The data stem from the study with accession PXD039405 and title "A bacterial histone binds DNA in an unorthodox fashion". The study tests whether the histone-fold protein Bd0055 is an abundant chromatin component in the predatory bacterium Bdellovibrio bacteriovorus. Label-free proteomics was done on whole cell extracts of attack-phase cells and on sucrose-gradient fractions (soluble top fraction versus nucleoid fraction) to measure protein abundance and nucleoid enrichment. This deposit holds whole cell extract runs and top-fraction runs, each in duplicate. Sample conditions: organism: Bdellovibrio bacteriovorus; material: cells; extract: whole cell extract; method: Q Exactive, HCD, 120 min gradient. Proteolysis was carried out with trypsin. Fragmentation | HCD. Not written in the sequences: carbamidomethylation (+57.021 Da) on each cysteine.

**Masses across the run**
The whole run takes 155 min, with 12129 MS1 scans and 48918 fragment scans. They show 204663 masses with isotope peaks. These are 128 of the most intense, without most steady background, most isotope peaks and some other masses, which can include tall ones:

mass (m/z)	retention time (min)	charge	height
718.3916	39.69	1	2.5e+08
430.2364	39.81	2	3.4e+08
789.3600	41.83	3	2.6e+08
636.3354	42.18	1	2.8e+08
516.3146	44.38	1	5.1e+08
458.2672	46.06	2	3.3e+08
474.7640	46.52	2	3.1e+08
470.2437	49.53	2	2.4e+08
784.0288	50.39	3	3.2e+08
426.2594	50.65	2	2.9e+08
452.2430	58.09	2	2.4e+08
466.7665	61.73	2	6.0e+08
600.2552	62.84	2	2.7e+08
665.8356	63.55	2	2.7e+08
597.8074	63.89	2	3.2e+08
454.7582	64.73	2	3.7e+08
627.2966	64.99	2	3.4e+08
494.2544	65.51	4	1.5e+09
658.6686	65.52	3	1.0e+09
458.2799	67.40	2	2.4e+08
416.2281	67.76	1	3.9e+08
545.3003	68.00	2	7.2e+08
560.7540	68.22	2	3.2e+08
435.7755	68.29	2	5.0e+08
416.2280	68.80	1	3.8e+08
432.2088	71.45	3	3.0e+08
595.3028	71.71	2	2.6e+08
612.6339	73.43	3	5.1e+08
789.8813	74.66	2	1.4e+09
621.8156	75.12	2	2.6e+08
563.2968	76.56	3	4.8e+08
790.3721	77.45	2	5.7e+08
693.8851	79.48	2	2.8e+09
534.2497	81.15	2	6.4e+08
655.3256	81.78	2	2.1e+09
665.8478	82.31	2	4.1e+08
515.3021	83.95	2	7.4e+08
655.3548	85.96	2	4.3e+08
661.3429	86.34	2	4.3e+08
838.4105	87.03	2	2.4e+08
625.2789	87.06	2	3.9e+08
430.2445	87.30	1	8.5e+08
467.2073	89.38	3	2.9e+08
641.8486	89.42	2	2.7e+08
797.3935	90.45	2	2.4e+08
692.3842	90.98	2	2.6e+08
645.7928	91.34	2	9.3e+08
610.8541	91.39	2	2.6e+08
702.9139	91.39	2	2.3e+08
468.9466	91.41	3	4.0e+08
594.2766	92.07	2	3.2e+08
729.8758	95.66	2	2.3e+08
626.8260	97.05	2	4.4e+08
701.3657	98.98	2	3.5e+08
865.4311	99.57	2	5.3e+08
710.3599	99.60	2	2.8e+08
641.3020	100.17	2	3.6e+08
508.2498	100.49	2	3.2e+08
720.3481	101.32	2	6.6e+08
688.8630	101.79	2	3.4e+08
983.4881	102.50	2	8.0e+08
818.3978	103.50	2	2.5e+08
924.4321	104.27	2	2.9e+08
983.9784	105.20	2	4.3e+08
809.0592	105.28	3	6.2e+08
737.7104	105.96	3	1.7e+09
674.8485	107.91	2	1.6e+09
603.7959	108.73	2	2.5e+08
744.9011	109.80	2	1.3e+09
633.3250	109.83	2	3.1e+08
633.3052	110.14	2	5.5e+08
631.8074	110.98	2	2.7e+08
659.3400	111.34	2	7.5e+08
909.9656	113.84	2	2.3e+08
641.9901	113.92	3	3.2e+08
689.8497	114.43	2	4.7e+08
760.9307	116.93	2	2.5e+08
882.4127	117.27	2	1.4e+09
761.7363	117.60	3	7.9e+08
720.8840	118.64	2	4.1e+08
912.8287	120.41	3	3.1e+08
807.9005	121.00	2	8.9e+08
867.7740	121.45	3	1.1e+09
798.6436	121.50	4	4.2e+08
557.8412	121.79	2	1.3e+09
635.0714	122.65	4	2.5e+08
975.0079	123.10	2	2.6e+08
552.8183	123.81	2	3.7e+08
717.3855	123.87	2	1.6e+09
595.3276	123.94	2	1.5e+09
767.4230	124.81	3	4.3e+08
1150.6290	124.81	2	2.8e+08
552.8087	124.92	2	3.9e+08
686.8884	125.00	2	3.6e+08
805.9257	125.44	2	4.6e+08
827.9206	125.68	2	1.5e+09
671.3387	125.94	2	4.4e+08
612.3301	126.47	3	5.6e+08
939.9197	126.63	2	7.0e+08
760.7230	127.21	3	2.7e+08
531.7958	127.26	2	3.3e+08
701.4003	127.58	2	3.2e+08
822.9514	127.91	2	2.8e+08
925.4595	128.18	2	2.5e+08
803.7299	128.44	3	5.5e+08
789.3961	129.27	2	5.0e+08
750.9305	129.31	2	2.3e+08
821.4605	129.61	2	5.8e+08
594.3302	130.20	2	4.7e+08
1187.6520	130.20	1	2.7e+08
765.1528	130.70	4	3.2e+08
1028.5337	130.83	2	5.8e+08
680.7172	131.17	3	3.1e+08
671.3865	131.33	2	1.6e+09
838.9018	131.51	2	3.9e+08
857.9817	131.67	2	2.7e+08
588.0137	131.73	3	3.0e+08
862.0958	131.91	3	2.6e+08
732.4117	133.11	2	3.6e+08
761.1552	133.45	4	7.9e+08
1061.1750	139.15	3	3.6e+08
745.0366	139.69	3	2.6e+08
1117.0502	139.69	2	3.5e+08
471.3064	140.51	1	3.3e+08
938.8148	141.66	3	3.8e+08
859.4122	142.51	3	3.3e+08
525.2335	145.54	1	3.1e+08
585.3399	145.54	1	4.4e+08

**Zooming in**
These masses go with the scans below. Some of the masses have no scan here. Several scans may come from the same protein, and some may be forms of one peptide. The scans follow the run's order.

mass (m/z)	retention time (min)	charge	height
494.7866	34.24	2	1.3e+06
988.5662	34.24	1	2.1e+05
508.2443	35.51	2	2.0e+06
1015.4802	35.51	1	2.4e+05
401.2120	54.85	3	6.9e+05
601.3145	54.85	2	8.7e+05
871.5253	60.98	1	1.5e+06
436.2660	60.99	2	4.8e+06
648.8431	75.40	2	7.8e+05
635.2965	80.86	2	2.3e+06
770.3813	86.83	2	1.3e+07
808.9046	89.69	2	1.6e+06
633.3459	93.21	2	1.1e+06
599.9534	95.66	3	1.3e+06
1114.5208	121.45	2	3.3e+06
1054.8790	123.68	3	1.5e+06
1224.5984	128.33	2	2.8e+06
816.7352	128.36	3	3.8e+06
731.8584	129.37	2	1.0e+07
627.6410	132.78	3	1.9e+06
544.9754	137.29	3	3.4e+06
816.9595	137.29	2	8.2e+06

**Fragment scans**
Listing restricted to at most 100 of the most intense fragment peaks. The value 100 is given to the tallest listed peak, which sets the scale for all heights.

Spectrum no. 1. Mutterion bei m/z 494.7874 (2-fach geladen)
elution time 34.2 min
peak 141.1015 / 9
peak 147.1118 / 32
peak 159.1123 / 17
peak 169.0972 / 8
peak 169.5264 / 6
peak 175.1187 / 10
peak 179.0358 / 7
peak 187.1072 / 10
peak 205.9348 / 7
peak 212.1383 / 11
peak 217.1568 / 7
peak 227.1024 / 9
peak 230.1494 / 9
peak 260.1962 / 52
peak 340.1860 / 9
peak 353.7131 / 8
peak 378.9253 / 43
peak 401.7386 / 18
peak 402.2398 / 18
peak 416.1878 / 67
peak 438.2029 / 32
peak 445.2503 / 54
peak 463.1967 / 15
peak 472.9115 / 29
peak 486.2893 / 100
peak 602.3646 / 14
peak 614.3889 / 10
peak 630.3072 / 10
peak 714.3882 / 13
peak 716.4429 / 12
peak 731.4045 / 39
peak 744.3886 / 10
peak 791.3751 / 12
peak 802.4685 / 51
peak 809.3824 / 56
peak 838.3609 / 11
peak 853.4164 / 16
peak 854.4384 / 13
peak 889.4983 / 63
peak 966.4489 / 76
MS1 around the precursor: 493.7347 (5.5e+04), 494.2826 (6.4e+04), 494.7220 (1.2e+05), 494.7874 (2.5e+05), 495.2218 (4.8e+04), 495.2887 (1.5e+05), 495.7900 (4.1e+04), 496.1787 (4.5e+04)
Sequences that fit:
#1 VSSTKPELK (confidence 0.99)
Annotation: y1 = 147.11 | a2 = 159.11 | b2-H2O = 169.10 | b2 = 187.11 | TK-H2O internal = 212.14 | PE internal = 227.10 | TK internal = 230.15 | y2 = 260.20 | PEL internal = 340.19 | y7^2 = 401.74 | y7^2 13C = 402.24 | y8^2 = 445.25 | y4 = 486.29 | y5 = 614.39 | y7 = 802.47 | y8 = 889.50

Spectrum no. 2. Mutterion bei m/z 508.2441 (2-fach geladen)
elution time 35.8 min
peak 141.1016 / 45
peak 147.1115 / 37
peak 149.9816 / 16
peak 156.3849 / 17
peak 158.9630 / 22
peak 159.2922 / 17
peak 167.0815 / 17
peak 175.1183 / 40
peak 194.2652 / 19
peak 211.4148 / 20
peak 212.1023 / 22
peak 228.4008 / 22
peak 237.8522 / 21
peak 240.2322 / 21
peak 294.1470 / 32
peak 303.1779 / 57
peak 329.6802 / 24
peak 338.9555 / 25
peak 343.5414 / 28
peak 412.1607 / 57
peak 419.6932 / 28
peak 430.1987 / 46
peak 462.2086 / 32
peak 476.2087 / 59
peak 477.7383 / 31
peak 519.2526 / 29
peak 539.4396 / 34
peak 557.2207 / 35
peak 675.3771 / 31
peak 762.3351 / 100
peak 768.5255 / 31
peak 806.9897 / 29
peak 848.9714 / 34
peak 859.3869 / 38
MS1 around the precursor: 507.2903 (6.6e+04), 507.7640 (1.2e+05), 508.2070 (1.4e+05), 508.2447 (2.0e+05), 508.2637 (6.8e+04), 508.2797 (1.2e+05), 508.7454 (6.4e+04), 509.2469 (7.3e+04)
Sequences that fit:
#1 GVPNETDQR (confidence 0.98)
Annotation: y1 = 175.12 | y2 = 303.18 | y7^2 = 430.20 | y4 = 519.25 | PNETD internal = 557.22 | y6 = 762.34 | y7 = 859.39

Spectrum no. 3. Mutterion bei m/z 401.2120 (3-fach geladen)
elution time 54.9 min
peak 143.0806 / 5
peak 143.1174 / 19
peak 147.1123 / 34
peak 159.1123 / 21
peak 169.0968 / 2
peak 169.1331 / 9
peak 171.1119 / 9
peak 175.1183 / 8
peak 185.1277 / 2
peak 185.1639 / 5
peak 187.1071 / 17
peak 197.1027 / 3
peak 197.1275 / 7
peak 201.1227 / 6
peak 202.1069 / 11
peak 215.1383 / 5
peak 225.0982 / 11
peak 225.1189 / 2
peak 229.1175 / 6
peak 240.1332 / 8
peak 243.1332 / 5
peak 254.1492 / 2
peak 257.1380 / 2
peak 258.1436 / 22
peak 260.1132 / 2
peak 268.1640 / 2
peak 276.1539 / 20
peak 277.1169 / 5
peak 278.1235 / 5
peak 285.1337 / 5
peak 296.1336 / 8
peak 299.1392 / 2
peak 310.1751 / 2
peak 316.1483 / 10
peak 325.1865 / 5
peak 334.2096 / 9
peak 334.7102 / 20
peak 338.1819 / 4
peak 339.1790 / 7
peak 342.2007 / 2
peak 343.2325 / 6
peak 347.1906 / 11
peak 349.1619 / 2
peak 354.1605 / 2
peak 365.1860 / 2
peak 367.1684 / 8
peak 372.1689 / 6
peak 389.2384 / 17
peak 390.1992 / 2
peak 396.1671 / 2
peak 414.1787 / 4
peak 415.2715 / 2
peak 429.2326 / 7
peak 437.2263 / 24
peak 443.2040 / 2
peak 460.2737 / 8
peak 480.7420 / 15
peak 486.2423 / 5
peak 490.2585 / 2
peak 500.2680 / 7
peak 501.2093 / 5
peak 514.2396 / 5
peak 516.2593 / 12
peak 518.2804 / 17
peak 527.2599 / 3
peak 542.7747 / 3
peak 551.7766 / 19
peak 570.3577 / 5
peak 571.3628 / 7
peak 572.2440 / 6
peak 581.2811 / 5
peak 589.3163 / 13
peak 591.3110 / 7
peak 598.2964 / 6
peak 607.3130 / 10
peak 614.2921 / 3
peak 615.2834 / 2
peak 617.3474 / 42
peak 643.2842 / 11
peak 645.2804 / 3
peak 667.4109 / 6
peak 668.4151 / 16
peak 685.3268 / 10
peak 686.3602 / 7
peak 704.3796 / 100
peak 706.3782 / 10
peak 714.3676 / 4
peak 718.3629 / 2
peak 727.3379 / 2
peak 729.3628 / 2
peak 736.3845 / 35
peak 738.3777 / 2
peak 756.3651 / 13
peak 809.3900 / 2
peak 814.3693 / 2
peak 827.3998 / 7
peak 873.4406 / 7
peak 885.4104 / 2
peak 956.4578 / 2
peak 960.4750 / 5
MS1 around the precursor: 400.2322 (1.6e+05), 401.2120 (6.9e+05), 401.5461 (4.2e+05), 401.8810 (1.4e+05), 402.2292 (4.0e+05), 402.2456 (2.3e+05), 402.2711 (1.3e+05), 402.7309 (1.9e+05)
Sequences that fit:
#1 VAASHFELAEK (confidence 0.99)
Annotation: a2 = 143.12 | y1 = 147.11 | b2 = 171.11 | y2-H2O = 258.14 | y2 = 276.15 | ASH-H2O internal = 278.12 | ASH internal = 296.13 | y3 = 347.19 | AASH internal = 367.17 | FEL internal = 390.20 | HFE-H2O internal = 396.17 | HFE internal = 414.18 | y7^2 = 437.23 | ASHF internal = 443.20 | y4 = 460.27 | y8^2 = 480.74 | SHFE internal = 501.21 | y9^2 = 516.26 | HFEL internal = 527.26 | y10-H2O^2 = 542.77 | y10^2 = 551.78 | y5 = 589.32 | y6 = 736.38 | y7 = 873.44 | y8 = 960.48

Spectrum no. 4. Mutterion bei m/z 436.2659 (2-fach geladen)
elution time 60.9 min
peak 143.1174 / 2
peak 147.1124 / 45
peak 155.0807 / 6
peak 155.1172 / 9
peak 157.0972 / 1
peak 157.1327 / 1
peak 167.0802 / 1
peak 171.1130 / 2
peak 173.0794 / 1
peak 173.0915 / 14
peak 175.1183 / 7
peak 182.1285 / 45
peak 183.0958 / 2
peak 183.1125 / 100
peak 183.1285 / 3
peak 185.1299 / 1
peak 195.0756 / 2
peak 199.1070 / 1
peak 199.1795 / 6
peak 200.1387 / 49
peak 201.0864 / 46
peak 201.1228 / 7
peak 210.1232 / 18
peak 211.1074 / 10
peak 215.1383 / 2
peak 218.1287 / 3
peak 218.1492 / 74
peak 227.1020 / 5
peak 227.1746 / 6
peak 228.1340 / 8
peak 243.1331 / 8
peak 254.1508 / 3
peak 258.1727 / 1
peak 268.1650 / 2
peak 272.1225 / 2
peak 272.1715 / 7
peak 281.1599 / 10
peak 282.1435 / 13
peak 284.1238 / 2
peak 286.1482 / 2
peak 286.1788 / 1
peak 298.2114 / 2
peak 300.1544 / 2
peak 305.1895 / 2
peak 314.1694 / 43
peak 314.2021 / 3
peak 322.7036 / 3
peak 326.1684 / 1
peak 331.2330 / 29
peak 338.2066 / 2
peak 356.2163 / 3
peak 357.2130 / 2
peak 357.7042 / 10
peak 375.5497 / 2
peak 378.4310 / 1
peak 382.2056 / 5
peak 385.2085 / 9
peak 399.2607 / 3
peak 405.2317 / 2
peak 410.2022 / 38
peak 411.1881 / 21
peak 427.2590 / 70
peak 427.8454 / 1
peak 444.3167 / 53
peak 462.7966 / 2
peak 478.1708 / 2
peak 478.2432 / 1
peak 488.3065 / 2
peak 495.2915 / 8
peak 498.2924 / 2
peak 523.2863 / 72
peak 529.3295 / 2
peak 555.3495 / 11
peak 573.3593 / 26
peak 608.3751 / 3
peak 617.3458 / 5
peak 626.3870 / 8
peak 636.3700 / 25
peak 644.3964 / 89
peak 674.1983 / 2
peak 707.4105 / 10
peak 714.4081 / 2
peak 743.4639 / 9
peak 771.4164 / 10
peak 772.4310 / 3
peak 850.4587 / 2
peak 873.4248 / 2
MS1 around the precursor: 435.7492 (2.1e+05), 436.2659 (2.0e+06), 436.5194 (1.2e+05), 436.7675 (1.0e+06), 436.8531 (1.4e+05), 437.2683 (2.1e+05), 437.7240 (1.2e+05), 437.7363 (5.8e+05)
Sequences that fit:
#1 QVAELIAK (confidence 0.99)
Annotation: VA-CO internal = 143.12 | y1 = 147.11 | IA-CO internal = 157.13 | VA internal = 171.11 | AE-CO internal = 173.09 | IA internal = 185.13 | LI-CO internal = 199.18 | a2 = 200.14 | AE internal = 201.09 | y2-NH3 = 201.12 | b2-H2O = 210.12 | b2-NH3 = 211.11 | EL-CO internal = 215.14 | y2 = 218.15 | LI internal = 227.17 | b2 = 228.13 | EL internal = 243.13 | b3-H2O = 281.16 | b3-NH3 = 282.14 | LIA internal = 298.21 | VAE internal = 300.15 | AEL internal = 314.17 | y6^2 = 322.70 | y3 = 331.23 | ELI-H2O internal = 338.21 | ELI internal = 356.22 | b4-H2O = 410.20 | b4-NH3 = 411.19 | prec-H2O^2 = 427.26 | y4 = 444.32 | b5-H2O = 523.29 | y5-H2O = 555.35 | y5 = 573.36 | y6-H2O = 626.39 | b6-H2O = 636.37 | y6 = 644.40 | b7-H2O = 707.41 | y7 = 743.46

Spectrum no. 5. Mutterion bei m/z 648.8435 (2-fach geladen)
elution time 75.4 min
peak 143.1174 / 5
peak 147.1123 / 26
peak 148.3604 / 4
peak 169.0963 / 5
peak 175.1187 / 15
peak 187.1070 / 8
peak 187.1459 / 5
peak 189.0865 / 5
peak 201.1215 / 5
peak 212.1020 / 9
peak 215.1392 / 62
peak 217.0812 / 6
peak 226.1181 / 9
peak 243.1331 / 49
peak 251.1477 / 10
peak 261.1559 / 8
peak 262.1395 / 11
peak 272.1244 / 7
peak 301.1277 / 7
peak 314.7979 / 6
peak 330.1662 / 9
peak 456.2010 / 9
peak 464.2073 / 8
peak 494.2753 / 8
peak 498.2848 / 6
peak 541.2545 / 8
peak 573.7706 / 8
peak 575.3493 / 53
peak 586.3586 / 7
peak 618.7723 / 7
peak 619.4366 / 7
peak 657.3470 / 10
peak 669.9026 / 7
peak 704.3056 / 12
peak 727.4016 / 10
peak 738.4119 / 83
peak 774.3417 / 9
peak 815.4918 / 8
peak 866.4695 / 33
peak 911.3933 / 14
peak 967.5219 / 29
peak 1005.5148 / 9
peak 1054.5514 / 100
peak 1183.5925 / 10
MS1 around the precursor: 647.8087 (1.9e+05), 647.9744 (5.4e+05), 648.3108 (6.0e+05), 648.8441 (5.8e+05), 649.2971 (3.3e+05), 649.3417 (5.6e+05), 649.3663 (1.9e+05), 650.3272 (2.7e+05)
Sequences that fit:
#1 LESTQYSTLVR (confidence 0.99)
Annotation: y1 = 175.12 | ST internal = 189.09 | a2 = 215.14 | ES internal = 217.08 | b2 = 243.13 | b3 = 330.17 | y5 = 575.35 | y6 = 738.41 | y7 = 866.47 | y8 = 967.52 | y9 = 1054.55 | y10 = 1183.59

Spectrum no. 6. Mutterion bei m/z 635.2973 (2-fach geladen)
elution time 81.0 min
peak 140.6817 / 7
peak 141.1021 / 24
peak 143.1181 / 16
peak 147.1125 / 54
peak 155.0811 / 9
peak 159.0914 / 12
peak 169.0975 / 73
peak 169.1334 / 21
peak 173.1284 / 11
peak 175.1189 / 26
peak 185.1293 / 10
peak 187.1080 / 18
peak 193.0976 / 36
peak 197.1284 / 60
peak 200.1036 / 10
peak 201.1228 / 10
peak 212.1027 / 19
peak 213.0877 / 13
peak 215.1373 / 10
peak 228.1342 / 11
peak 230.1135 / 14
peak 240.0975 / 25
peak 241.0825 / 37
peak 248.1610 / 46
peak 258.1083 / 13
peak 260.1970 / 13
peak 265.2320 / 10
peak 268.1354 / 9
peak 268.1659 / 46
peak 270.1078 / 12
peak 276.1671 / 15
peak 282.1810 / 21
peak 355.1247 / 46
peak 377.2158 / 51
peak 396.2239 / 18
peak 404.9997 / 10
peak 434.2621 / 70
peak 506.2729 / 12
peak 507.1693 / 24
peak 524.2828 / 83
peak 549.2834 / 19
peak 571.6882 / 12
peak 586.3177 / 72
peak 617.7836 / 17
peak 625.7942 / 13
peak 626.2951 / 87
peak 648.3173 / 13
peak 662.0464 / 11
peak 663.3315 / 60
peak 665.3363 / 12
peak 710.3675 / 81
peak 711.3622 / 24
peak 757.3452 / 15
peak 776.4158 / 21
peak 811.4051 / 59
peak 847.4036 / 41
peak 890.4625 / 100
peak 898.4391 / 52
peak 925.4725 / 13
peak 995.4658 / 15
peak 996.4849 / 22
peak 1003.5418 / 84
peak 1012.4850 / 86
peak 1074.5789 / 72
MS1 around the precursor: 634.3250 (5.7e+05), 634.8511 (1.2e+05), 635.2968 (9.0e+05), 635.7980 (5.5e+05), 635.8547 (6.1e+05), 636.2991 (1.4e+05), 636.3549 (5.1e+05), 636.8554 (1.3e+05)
Sequences that fit:
#1 QENSTWFTTR (confidence 0.99)
Annotation: imm. W = 159.09 | y1 = 175.12 | a2 = 230.11 | b2-H2O = 240.10 | b2-NH3 = 241.08 | b2 = 258.11 | y2 = 276.17 | b3-NH3 = 355.12 | y3 = 377.22 | y4-H2O = 506.27 | y4 = 524.28 | prec-H2O^2 = 626.30 | y5 = 710.37 | y6 = 811.41 | y7 = 898.44 | y8-NH3 = 995.47 | y8 = 1012.49
Likely co-fragmented peptide: VPAININDSVTK (2+, m/z 635.85): y1 = 147.11 | b2 = 197.13 | y2 = 248.16 | b3 = 268.17 | y4 = 434.26 | y6 = 663.33 | y7 = 776.42 | y8 = 890.46 | y9 = 1003.54 | y10 = 1074.58

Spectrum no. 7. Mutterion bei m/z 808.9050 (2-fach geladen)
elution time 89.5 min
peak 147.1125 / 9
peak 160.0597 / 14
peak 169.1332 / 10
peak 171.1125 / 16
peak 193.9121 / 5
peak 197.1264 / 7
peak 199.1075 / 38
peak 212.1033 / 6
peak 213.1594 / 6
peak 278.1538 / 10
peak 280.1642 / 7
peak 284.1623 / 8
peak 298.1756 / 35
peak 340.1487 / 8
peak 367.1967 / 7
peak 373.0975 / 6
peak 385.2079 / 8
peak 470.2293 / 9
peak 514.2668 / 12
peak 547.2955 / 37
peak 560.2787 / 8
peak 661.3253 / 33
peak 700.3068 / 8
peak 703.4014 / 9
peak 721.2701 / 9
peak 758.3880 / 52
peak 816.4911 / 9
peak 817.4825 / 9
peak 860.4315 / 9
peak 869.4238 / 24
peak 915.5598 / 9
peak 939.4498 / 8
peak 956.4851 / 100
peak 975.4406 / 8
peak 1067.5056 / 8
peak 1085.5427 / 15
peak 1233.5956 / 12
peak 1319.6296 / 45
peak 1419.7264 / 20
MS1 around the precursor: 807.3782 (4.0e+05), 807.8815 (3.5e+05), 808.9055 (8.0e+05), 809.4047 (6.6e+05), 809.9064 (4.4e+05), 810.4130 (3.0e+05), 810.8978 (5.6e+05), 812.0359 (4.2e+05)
Sequences that fit:
#1 TPVSFEPTPNPATMK (confidence 0.99)
Annotation: y1 = 147.11 | a2 = 171.11 | b2 = 199.11 | PN internal = 212.10 | y2 = 278.15 | b3-H2O = 280.16 | PVS internal = 284.16 | b3 = 298.18 | b4-H2O = 367.20 | b4 = 385.21 | y9-NH3^2 = 470.23 | b5-H2O = 514.27 | y5 = 547.30 | b6 = 661.33 | y7 = 758.39 | y9-NH3 = 939.45 | b9 = 956.49 | y10-H2O = 1067.51 | y10 = 1085.54 | y12 = 1319.63

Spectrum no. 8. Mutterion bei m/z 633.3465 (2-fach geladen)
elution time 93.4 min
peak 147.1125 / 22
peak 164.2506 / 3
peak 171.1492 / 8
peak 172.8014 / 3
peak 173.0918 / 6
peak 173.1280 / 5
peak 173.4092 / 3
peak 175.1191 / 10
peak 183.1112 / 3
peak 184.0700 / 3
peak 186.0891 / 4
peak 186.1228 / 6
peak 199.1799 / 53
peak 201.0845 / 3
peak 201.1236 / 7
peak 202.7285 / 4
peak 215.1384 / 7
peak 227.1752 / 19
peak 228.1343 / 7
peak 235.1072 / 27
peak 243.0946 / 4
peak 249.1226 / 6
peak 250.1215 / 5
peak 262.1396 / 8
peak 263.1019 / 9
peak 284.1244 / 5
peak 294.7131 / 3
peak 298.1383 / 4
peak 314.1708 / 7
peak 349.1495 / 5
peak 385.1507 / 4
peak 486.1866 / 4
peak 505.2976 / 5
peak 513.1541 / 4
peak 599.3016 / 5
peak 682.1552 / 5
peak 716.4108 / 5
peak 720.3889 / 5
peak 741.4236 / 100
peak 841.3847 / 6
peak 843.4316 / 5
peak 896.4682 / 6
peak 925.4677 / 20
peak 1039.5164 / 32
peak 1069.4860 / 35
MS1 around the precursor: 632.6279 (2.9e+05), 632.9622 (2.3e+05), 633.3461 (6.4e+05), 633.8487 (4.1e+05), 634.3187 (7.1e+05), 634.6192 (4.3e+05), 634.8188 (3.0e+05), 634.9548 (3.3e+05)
Sequences that fit: no peptide assigned

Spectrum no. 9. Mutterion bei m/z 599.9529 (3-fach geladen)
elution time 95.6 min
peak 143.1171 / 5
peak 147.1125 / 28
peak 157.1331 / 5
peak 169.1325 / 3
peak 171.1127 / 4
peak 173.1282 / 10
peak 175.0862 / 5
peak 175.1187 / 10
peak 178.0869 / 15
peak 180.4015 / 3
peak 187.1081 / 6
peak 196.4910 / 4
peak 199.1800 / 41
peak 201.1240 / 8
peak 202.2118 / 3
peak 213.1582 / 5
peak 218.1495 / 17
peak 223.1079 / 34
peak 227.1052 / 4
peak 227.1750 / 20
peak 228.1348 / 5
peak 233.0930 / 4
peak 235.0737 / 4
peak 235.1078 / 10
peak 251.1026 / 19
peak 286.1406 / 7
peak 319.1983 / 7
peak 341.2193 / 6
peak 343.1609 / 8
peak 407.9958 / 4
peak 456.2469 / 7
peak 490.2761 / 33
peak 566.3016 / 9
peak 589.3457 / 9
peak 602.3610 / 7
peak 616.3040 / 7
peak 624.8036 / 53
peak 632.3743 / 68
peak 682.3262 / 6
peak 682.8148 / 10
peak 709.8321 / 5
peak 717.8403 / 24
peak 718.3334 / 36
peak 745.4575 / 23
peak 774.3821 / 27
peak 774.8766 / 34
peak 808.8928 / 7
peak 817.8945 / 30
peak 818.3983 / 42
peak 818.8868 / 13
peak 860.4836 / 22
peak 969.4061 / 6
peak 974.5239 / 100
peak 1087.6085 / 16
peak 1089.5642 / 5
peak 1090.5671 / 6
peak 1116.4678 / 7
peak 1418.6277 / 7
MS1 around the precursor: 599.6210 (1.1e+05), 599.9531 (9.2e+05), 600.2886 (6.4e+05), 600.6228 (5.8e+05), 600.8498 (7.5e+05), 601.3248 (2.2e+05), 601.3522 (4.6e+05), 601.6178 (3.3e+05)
Sequences that fit:
#1 YSLADYRDQYGFTAK (confidence 0.99)
Annotation: y1 = 147.11 | y2-NH3 = 201.12 | y2 = 218.15 | a2 = 223.11 | b2-H2O = 233.09 | b2 = 251.10 | y3 = 319.20 | y10^2 = 624.80 | y11^2 = 682.33 | y12^2 = 717.84 | y13^2 = 774.38 | y13^2 13C = 774.88 | y14-H2O^2 = 808.89 | y14^2 = 817.89 | y14^2 13C = 818.40
Likely co-fragmented peptide: IINDLGSTVLR (2+, m/z 600.85): y1 = 175.12 | b2 = 227.18 | b3 = 341.22 | b4 = 456.25 | y6 = 632.37 | y7 = 745.46 | y8 = 860.48 | y9 = 974.52 | y10 = 1087.61

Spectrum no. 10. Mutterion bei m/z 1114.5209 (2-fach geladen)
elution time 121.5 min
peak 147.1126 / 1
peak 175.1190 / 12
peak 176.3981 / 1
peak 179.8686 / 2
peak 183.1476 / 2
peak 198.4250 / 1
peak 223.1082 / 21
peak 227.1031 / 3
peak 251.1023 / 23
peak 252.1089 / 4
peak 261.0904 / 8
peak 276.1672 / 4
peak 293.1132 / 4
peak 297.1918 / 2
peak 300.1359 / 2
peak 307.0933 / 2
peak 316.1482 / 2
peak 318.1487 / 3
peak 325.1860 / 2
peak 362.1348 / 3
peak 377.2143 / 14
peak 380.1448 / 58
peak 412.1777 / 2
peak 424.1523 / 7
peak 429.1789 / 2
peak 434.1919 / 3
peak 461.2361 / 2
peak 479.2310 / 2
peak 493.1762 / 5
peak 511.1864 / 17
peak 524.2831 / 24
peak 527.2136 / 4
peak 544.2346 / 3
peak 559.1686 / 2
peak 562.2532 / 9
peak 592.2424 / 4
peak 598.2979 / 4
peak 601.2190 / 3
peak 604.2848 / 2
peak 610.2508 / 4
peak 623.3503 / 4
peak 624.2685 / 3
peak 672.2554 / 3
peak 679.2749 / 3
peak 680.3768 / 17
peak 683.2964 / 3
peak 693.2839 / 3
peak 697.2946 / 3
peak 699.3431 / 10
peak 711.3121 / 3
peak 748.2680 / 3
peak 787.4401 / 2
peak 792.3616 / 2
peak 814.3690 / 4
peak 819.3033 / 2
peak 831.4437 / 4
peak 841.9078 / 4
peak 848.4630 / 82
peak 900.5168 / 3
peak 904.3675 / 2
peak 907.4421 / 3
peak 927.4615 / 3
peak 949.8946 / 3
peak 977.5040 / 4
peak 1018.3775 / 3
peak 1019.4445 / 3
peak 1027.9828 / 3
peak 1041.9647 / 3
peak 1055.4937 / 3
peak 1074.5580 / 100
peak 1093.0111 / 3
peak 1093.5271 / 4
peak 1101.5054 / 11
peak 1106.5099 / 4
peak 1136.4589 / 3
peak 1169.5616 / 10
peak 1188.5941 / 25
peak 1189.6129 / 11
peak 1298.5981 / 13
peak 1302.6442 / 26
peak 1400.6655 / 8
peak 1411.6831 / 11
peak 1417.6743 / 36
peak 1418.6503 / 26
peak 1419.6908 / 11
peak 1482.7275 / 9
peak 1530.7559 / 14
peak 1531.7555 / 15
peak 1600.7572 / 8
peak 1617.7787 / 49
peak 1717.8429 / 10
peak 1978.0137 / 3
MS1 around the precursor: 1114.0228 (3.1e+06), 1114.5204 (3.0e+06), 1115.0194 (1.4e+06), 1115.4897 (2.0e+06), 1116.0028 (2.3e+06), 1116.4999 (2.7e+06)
Sequences that fit:
#1 SYEMVSLDNNPEPAGVFTTR selected as M+1 (confidence 0.99)
Annotation: y1 = 175.12 | a2 = 223.11 | PE internal = 227.10 | b2 = 251.10 | EM internal = 261.09 | y2 = 276.17 | YE internal = 293.11 | MVS-H2O internal = 300.14 | SLD internal = 316.15 | MVS internal = 318.15 | PAGV internal = 325.19 | b3-H2O = 362.13 | y3 = 377.21 | b3 = 380.14 | YEM internal = 424.15 | b4-H2O = 493.18 | b4 = 511.19 | y4 = 524.28 | b5-H2O = 592.24 | b5 = 610.25 | y5 = 623.35 | b6-H2O = 679.27 | y6 = 680.38 | b7-H2O = 792.36 | y8-NH3 = 831.44 | y8 = 848.46 | y9 = 977.50 | y10 = 1074.56 | b10-NH3 = 1136.46 | y11 = 1188.59 | y12 = 1302.64 | y13 = 1417.67 | y14 = 1530.76 | y14 13C = 1531.76 | y15-NH3 = 1600.76 | y15 = 1617.78

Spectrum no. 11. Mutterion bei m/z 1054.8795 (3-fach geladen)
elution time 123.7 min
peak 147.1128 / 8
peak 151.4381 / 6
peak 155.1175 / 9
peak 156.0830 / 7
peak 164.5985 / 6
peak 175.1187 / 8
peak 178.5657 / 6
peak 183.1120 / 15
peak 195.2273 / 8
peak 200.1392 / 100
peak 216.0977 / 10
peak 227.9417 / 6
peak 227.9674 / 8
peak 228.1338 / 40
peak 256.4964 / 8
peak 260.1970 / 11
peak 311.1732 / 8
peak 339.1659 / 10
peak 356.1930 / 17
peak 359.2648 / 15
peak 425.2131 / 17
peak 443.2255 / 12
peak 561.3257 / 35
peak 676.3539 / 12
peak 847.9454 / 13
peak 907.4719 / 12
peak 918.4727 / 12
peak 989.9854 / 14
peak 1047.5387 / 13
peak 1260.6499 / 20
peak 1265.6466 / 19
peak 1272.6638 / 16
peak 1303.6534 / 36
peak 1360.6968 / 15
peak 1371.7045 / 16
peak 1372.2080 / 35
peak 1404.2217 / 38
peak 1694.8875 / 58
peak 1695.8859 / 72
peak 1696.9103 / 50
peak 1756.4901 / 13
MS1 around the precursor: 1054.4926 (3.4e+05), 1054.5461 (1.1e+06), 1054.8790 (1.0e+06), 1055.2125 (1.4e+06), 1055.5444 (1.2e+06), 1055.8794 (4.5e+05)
Sequences that fit:
#1 NLQSLSDQALIM(ox)HPGPINQGIELDSDVLK selected as M+1 (confidence 0.85)
#2 anything else (confidence 0.15)
Annotation: y1 = 147.11 | a2 = 200.14 | QS internal = 216.10 | b2 = 228.13 | y2 = 260.20 | b3-NH3 = 339.17 | b3 = 356.19 | y3 = 359.26 | b4-H2O = 425.21 | b4 = 443.23 | y5 = 561.33 | y6 = 676.35 | y16^2 = 847.95 | b17-H2O^2 = 907.47 | y8 = 918.47 | y18^2 = 989.99 | y24^2 = 1303.65 | y16 = 1694.89 | y16 13C = 1695.89

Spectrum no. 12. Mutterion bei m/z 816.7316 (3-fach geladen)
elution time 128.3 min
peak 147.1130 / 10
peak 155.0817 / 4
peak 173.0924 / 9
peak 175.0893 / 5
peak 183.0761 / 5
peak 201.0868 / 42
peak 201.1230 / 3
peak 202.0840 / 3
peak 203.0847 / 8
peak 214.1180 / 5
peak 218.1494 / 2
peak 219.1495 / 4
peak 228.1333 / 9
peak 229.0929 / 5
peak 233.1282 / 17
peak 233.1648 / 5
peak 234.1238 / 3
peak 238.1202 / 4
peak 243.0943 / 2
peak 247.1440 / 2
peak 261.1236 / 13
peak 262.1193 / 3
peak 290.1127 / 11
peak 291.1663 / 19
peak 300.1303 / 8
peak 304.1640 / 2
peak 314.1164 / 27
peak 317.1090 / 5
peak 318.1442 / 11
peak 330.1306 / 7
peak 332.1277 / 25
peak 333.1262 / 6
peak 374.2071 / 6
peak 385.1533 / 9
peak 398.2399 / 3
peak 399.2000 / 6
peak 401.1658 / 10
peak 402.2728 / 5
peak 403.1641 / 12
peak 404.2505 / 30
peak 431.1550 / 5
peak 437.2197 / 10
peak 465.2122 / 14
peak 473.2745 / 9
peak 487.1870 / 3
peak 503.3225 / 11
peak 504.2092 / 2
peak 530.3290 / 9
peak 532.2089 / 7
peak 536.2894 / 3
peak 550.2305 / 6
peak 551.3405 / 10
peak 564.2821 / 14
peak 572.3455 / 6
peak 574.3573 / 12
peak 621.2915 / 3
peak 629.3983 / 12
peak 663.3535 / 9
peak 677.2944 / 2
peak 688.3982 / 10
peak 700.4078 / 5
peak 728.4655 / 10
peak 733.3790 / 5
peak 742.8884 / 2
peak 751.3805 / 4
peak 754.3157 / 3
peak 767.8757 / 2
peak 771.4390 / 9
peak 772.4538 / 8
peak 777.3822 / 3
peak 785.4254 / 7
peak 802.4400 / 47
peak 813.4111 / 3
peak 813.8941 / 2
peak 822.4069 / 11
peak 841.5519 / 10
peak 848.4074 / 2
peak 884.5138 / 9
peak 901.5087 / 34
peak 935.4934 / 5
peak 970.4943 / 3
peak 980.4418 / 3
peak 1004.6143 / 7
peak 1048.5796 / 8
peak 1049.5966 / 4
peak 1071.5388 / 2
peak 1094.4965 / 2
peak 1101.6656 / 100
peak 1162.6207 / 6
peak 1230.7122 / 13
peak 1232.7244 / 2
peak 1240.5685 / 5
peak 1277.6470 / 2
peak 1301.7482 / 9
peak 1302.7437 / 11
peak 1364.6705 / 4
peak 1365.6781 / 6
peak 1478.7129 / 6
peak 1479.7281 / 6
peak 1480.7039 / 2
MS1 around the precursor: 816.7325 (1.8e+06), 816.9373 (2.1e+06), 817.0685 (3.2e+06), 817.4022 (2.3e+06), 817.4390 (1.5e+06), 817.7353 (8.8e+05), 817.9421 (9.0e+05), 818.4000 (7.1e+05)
Sequences that fit:
#1 GSYPYGFVVNSDNFVNNAVLGSK (confidence 0.99)
Annotation: y1 = 147.11 | b3-H2O = 290.11 | y3 = 291.17 | NNA internal = 300.13 | GFV internal = 304.16 | NSD internal = 317.11 | PYG internal = 318.14 | NAVL internal = 398.24 | VNNA internal = 399.20 | y4 = 404.25 | NSDN internal = 431.16 | PYGF internal = 465.21 | y5 = 503.32 | b5-H2O = 550.23 | PYGFV internal = 564.28 | y6 = 574.36 | PYGFVV internal = 663.35 | y7 = 688.40 | b7-H2O = 754.32 | y8 = 802.44 | y9 = 901.51 | y10 = 1048.58 | y11 = 1162.62 | y12 = 1277.65 | y13 = 1364.67 | y13 13C = 1365.68 | y14 = 1478.71 | y14 13C = 1479.73

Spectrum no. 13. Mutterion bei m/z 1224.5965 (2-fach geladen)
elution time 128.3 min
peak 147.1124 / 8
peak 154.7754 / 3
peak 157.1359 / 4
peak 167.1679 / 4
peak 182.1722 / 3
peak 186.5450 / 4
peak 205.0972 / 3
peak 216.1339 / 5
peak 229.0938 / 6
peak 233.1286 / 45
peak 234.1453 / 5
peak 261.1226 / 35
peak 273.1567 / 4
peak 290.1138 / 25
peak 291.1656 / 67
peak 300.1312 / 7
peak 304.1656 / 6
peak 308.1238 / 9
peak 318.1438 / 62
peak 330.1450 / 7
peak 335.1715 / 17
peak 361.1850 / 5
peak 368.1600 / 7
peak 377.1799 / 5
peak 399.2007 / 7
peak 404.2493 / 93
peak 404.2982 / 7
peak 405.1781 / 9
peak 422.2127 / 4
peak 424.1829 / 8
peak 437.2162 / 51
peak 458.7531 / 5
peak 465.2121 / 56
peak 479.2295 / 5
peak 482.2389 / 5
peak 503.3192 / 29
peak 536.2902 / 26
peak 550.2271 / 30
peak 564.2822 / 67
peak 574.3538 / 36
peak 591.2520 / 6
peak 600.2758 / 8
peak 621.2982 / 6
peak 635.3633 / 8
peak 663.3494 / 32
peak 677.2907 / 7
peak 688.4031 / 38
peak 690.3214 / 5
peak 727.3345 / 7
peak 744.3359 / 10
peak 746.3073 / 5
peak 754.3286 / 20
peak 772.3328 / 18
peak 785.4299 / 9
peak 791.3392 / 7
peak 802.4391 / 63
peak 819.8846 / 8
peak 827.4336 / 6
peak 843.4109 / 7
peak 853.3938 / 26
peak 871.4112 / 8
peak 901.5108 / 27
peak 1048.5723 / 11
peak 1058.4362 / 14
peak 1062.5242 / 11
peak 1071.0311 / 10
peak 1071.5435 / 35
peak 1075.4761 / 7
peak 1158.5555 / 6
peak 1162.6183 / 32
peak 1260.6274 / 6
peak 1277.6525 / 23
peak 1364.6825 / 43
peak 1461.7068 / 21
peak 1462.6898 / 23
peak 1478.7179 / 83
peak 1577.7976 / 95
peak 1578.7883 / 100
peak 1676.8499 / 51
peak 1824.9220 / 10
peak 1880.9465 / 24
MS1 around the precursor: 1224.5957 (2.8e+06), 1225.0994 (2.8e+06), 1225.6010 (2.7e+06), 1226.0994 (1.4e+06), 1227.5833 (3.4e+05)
The same neutral mass as scan 12, at another charge and at about the same time. Recurring here: that scan's y7, y8, y9, y10, y11, y12, y13 and y14.
Sequences that fit:
#1 GSYPYGFVVNSDNFVNNAVLGSK (confidence 0.99)
Annotation: y1 = 147.11 | GF internal = 205.10 | y2-H2O = 216.13 | NN internal = 229.09 | YP-CO internal = 233.13 | y2 = 234.15 | YP internal = 261.12 | y3-H2O = 273.16 | b3-H2O = 290.11 | y3 = 291.17 | NNA internal = 300.13 | GFV internal = 304.17 | b3 = 308.12 | PYG internal = 318.14 | NFV internal = 361.19 | YGF internal = 368.16 | a4 = 377.18 | VNNA internal = 399.20 | y4 = 404.25 | b4 = 405.18 | YPY internal = 424.18 | PYGF internal = 465.21 | y5 = 503.32 | b5-H2O = 550.23 | PYGFV internal = 564.28 | y6 = 574.35 | PYGFVV internal = 663.35 | y7 = 688.40 | a7 = 744.34 | b7-H2O = 754.33 | b7 = 772.33 | y8 = 802.44 | b8-H2O = 853.39 | b8 = 871.41 | y9 = 901.51 | y10 = 1048.57 | y20-NH3^2 = 1062.52 | y20^2 = 1071.03 | y11 = 1162.62 | y12-NH3 = 1260.63 | y12 = 1277.65 | y13 = 1364.68 | y14-NH3 = 1461.71 | y14 = 1478.72 | y15 = 1577.80 | y15 13C = 1578.79 | y16 = 1676.85 | y18 = 1880.95

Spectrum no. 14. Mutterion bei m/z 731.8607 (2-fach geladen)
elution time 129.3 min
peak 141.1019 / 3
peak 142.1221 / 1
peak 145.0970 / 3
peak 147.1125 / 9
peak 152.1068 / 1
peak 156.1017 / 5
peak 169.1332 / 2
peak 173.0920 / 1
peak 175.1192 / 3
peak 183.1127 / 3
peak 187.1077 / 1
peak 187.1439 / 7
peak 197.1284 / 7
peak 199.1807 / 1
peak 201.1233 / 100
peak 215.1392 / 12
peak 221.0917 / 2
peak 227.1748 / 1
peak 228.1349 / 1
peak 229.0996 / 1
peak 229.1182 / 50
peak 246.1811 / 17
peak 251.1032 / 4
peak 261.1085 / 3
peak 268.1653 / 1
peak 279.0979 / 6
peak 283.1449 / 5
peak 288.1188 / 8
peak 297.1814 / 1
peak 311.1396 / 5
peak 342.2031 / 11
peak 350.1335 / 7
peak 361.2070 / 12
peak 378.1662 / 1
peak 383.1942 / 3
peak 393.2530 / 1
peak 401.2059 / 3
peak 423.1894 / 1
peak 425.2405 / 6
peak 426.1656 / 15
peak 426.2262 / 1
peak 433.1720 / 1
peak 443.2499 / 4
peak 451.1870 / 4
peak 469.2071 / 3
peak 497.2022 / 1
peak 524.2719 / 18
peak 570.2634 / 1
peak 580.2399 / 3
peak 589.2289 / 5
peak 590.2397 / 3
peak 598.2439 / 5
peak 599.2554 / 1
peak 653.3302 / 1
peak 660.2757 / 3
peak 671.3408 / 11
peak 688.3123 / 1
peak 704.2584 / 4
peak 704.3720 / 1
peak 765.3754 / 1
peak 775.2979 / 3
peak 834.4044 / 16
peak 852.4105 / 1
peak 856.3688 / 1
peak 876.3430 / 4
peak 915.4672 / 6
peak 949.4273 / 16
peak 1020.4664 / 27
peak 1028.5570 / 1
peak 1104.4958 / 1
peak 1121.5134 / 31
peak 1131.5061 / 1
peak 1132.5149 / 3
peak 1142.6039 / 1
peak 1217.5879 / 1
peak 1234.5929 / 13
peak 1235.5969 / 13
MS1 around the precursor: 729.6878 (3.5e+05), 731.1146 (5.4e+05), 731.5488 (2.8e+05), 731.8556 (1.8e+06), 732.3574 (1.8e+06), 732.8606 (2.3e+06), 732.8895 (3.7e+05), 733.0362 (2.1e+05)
Sequences that fit:
#1 DILTADYFYDVK (confidence 0.99)
Annotation: TA-CO internal = 145.10 | y1 = 147.11 | TA internal = 173.09 | LT-CO internal = 187.14 | LT-H2O internal = 197.13 | IL-CO internal = 199.18 | a2 = 201.12 | LT internal = 215.14 | IL internal = 227.17 | b2 = 229.12 | y2 = 246.18 | DY-CO internal = 251.10 | DY internal = 279.10 | YF-CO internal = 283.14 | TAD internal = 288.12 | YF internal = 311.14 | b3 = 342.20 | ADY internal = 350.13 | y3 = 361.21 | YDV internal = 378.17 | LTAD internal = 401.21 | b4-H2O = 425.24 | DYF internal = 426.17 | b4 = 443.25 | ADYF internal = 497.20 | y4 = 524.27 | DYFY internal = 589.23 | y5-H2O = 653.33 | y5 = 671.34 | y6 = 834.40 | y7 = 949.43 | y8 = 1020.47 | y9-NH3 = 1104.50 | y9 = 1121.51 | y10 = 1234.59 | y10 13C = 1235.60

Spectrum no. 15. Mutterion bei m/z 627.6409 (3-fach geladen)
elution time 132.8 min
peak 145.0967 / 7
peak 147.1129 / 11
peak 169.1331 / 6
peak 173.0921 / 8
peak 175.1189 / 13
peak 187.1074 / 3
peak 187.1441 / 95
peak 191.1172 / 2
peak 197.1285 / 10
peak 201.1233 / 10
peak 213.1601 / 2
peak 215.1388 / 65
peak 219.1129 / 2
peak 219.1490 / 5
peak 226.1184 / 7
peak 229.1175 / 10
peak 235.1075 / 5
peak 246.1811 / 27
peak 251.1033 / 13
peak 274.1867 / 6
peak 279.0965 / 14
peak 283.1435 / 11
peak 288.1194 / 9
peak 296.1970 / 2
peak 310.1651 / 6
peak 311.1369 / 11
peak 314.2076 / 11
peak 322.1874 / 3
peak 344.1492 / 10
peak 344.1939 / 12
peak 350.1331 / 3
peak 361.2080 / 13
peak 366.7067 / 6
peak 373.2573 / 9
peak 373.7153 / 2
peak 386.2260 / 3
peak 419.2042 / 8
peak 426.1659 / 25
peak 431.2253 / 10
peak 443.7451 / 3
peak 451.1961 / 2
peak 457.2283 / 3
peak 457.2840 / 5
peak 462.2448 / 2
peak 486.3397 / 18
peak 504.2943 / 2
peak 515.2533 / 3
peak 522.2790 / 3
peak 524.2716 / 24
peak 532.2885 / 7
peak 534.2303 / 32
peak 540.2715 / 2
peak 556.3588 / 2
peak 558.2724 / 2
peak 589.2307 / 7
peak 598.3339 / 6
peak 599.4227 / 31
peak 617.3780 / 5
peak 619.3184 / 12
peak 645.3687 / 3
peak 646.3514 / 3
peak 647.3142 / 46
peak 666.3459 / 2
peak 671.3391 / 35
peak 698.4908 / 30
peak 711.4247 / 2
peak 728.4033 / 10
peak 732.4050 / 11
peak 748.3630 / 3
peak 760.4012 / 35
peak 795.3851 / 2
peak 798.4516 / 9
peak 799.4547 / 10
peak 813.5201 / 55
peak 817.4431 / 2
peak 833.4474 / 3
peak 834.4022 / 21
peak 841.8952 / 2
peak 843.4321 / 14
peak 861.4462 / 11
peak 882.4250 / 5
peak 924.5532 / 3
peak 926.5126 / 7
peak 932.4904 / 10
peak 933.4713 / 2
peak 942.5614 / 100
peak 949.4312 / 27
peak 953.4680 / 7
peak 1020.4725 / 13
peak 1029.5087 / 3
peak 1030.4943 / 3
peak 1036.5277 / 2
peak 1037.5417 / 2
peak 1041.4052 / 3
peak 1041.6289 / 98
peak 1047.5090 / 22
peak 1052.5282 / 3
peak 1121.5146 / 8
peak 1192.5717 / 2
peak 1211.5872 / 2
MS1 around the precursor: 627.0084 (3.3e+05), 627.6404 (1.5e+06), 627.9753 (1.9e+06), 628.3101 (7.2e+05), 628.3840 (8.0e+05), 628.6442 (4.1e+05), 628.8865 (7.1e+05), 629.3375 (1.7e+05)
Against scan 14, this peptide measures about 418.19 Da heavier. The peaks in common include scan 14's y2, y3, y4, y5, y6, y7, y8 and y9. Shifted by that mass: that scan's b2 to 647.31 (b5 here), b3 to 760.40 (b6 here), b4 to 861.45 (b7 here).
Sequences that fit:
#1 DFRDILTADYFYDVK (confidence 0.99)
Annotation: y1 = 147.11 | a2 = 235.11 | y2 = 246.18 | TAD internal = 288.12 | ADY internal = 350.13 | y3 = 361.21 | b3 = 419.20 | DYF internal = 426.17 | b7^2 = 431.23 | b9-H2O^2 = 515.25 | y4 = 524.27 | FRDI internal = 532.29 | b4 = 534.23 | y13^3 = 540.27 | DYFY internal = 589.23 | a5 = 619.32 | b5 = 647.31 | y5 = 671.34 | a6 = 732.41 | b6 = 760.40 | a7 = 833.45 | y6 = 834.40 | b7-H2O = 843.43 | b7 = 861.45 | b8 = 932.49 | y7 = 949.43 | y8 = 1020.47 | b9-H2O = 1029.51 | b9 = 1047.51 | y9 = 1121.51 | b10-H2O = 1192.57
Likely co-fragmented peptide: TLVEDVLLVVR (2+, m/z 628.39): y1 = 175.12 | b2 = 215.14 | y2 = 274.19 | b3 = 314.21 | y3 = 373.26 | y4 = 486.34 | y5 = 599.42 | y6 = 698.49 | y7 = 813.52 | y8 = 942.56 | y9 = 1041.63

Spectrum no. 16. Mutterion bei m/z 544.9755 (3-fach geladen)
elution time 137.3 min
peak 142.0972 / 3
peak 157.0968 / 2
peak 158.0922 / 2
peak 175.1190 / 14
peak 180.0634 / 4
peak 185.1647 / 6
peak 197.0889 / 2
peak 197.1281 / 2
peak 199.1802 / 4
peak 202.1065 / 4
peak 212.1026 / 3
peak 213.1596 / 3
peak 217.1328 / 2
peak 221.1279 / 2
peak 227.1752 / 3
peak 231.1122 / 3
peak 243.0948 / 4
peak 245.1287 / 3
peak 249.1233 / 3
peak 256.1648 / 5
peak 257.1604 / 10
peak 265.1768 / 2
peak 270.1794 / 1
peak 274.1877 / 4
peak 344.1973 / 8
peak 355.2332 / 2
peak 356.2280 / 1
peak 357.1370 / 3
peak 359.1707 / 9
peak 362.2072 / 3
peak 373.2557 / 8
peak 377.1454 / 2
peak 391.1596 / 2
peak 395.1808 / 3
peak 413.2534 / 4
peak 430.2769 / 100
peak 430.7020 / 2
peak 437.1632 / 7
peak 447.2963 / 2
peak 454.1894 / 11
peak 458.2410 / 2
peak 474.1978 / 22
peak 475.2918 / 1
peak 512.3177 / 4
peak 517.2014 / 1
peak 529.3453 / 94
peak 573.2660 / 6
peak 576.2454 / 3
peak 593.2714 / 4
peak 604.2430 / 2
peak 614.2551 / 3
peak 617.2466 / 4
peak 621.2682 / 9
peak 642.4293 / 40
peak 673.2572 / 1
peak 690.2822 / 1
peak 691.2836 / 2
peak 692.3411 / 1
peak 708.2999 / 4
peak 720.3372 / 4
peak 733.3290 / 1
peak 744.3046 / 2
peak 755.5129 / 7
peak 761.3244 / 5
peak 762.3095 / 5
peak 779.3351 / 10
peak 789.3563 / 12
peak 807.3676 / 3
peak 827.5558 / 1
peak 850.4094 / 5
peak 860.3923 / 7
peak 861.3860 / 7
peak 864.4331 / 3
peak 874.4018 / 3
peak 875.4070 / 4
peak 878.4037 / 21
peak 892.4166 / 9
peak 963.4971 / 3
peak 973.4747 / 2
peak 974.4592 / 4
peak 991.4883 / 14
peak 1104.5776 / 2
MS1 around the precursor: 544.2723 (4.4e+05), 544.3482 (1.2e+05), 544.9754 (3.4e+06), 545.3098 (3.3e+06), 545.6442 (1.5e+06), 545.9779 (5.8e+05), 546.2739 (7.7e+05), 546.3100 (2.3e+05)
Sequences that fit:
#1 VPFNDFSALIVGVVR (confidence 0.98)
Annotation: VG internal = 157.10 | y1-NH3 = 158.09 | y1 = 175.12 | IV-CO internal = 185.16 | b2 = 197.13 | LI-CO internal = 199.18 | IV internal = 213.16 | PF-CO internal = 217.13 | LI internal = 227.18 | PF internal = 245.13 | VGV internal = 256.16 | y2-NH3 = 257.16 | y5^2 = 265.18 | IVG internal = 270.18 | y2 = 274.19 | b3 = 344.20 | VGVV internal = 355.23 | y3-NH3 = 356.23 | PFN internal = 359.17 | y3 = 373.26 | FND internal = 377.15 | y4-NH3 = 413.25 | y4 = 430.28 | b4 = 458.24 | PFND internal = 474.20 | y5-NH3 = 512.32 | y5 = 529.35 | b5 = 573.27 | PFNDF internal = 621.27 | y6 = 642.43 | a6 = 692.34 | PFNDFS internal = 708.30 | b6 = 720.34 | y7 = 755.51 | b7-H2O = 789.36 | b7 = 807.37 | a8 = 850.41 | b8-H2O = 860.39 | b8-NH3 = 861.39 | b8 = 878.40 | a9 = 963.50 | b9-H2O = 973.47 | b9-NH3 = 974.46 | b9 = 991.49 | b10 = 1104.58

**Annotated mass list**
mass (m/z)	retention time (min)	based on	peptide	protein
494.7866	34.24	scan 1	VSSTKPELK	DUF1585 domain-containing protein (Q6MK78)
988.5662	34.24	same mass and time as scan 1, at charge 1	VSSTKPELK	DUF1585 domain-containing protein (Q6MK78)
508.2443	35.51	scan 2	GVPNETDQR	DUF1585 domain-containing protein (Q6MK78)
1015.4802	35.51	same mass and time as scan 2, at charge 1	GVPNETDQR	DUF1585 domain-containing protein (Q6MK78)
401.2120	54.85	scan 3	VAASHFELAEK	pyrB
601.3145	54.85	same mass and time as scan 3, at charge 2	VAASHFELAEK	pyrB
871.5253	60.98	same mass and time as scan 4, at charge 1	QVAELIAK	DUF1585 domain-containing protein (Q6MK78)
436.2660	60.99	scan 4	QVAELIAK	DUF1585 domain-containing protein (Q6MK78)
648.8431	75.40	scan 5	LESTQYSTLVR	DUF1585 domain-containing protein (Q6MK78)
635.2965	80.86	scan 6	QENSTWFTTR	DUF1585 domain-containing protein (Q6MK78)
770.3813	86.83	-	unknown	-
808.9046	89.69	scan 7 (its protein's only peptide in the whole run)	TPVSFEPTPNPATMK	NifU related protein (Q6MKP7) (rests on one peptide)
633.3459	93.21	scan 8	unknown	-
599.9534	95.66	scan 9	YSLADYRDQYGFTAK	pyrB
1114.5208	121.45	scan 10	SYEMVSLDNNPEPAGVFTTR selected as M+1	DUF1585 domain-containing protein (Q6MK78)
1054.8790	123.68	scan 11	NLQSLSDQALIM(ox)HPGPINQGIELDSDVLK selected as M+1	pyrB
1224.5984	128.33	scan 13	GSYPYGFVVNSDNFVNNAVLGSK	DUF1585 domain-containing protein (Q6MK78)
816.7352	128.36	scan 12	GSYPYGFVVNSDNFVNNAVLGSK	DUF1585 domain-containing protein (Q6MK78)
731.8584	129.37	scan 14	DILTADYFYDVK	DUF1585 domain-containing protein (Q6MK78)
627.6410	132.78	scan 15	DFRDILTADYFYDVK	DUF1585 domain-containing protein (Q6MK78)
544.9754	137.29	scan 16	VPFNDFSALIVGVVR	DUF1585 domain-containing protein (Q6MK78)
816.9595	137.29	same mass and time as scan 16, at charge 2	VPFNDFSALIVGVVR	DUF1585 domain-containing protein (Q6MK78)

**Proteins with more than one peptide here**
- Scans 1, 2, 4, 5, 6, 10, 12, 13, 14, 15 and 16: 10 peptides of DUF1585 domain-containing protein (Bd2532, Q6MK78). These scans cover residues 43-59, 96-110, 114-137, 183-202, 333-342, 506-528 and 575-585 of its 616 residues.
- Scans 3, 9 and 11: 3 peptides of Aspartate carbamoyltransferase (pyrB, Q6MPJ8). These scans cover residues 168-178 and 228-271 of its 300 residues.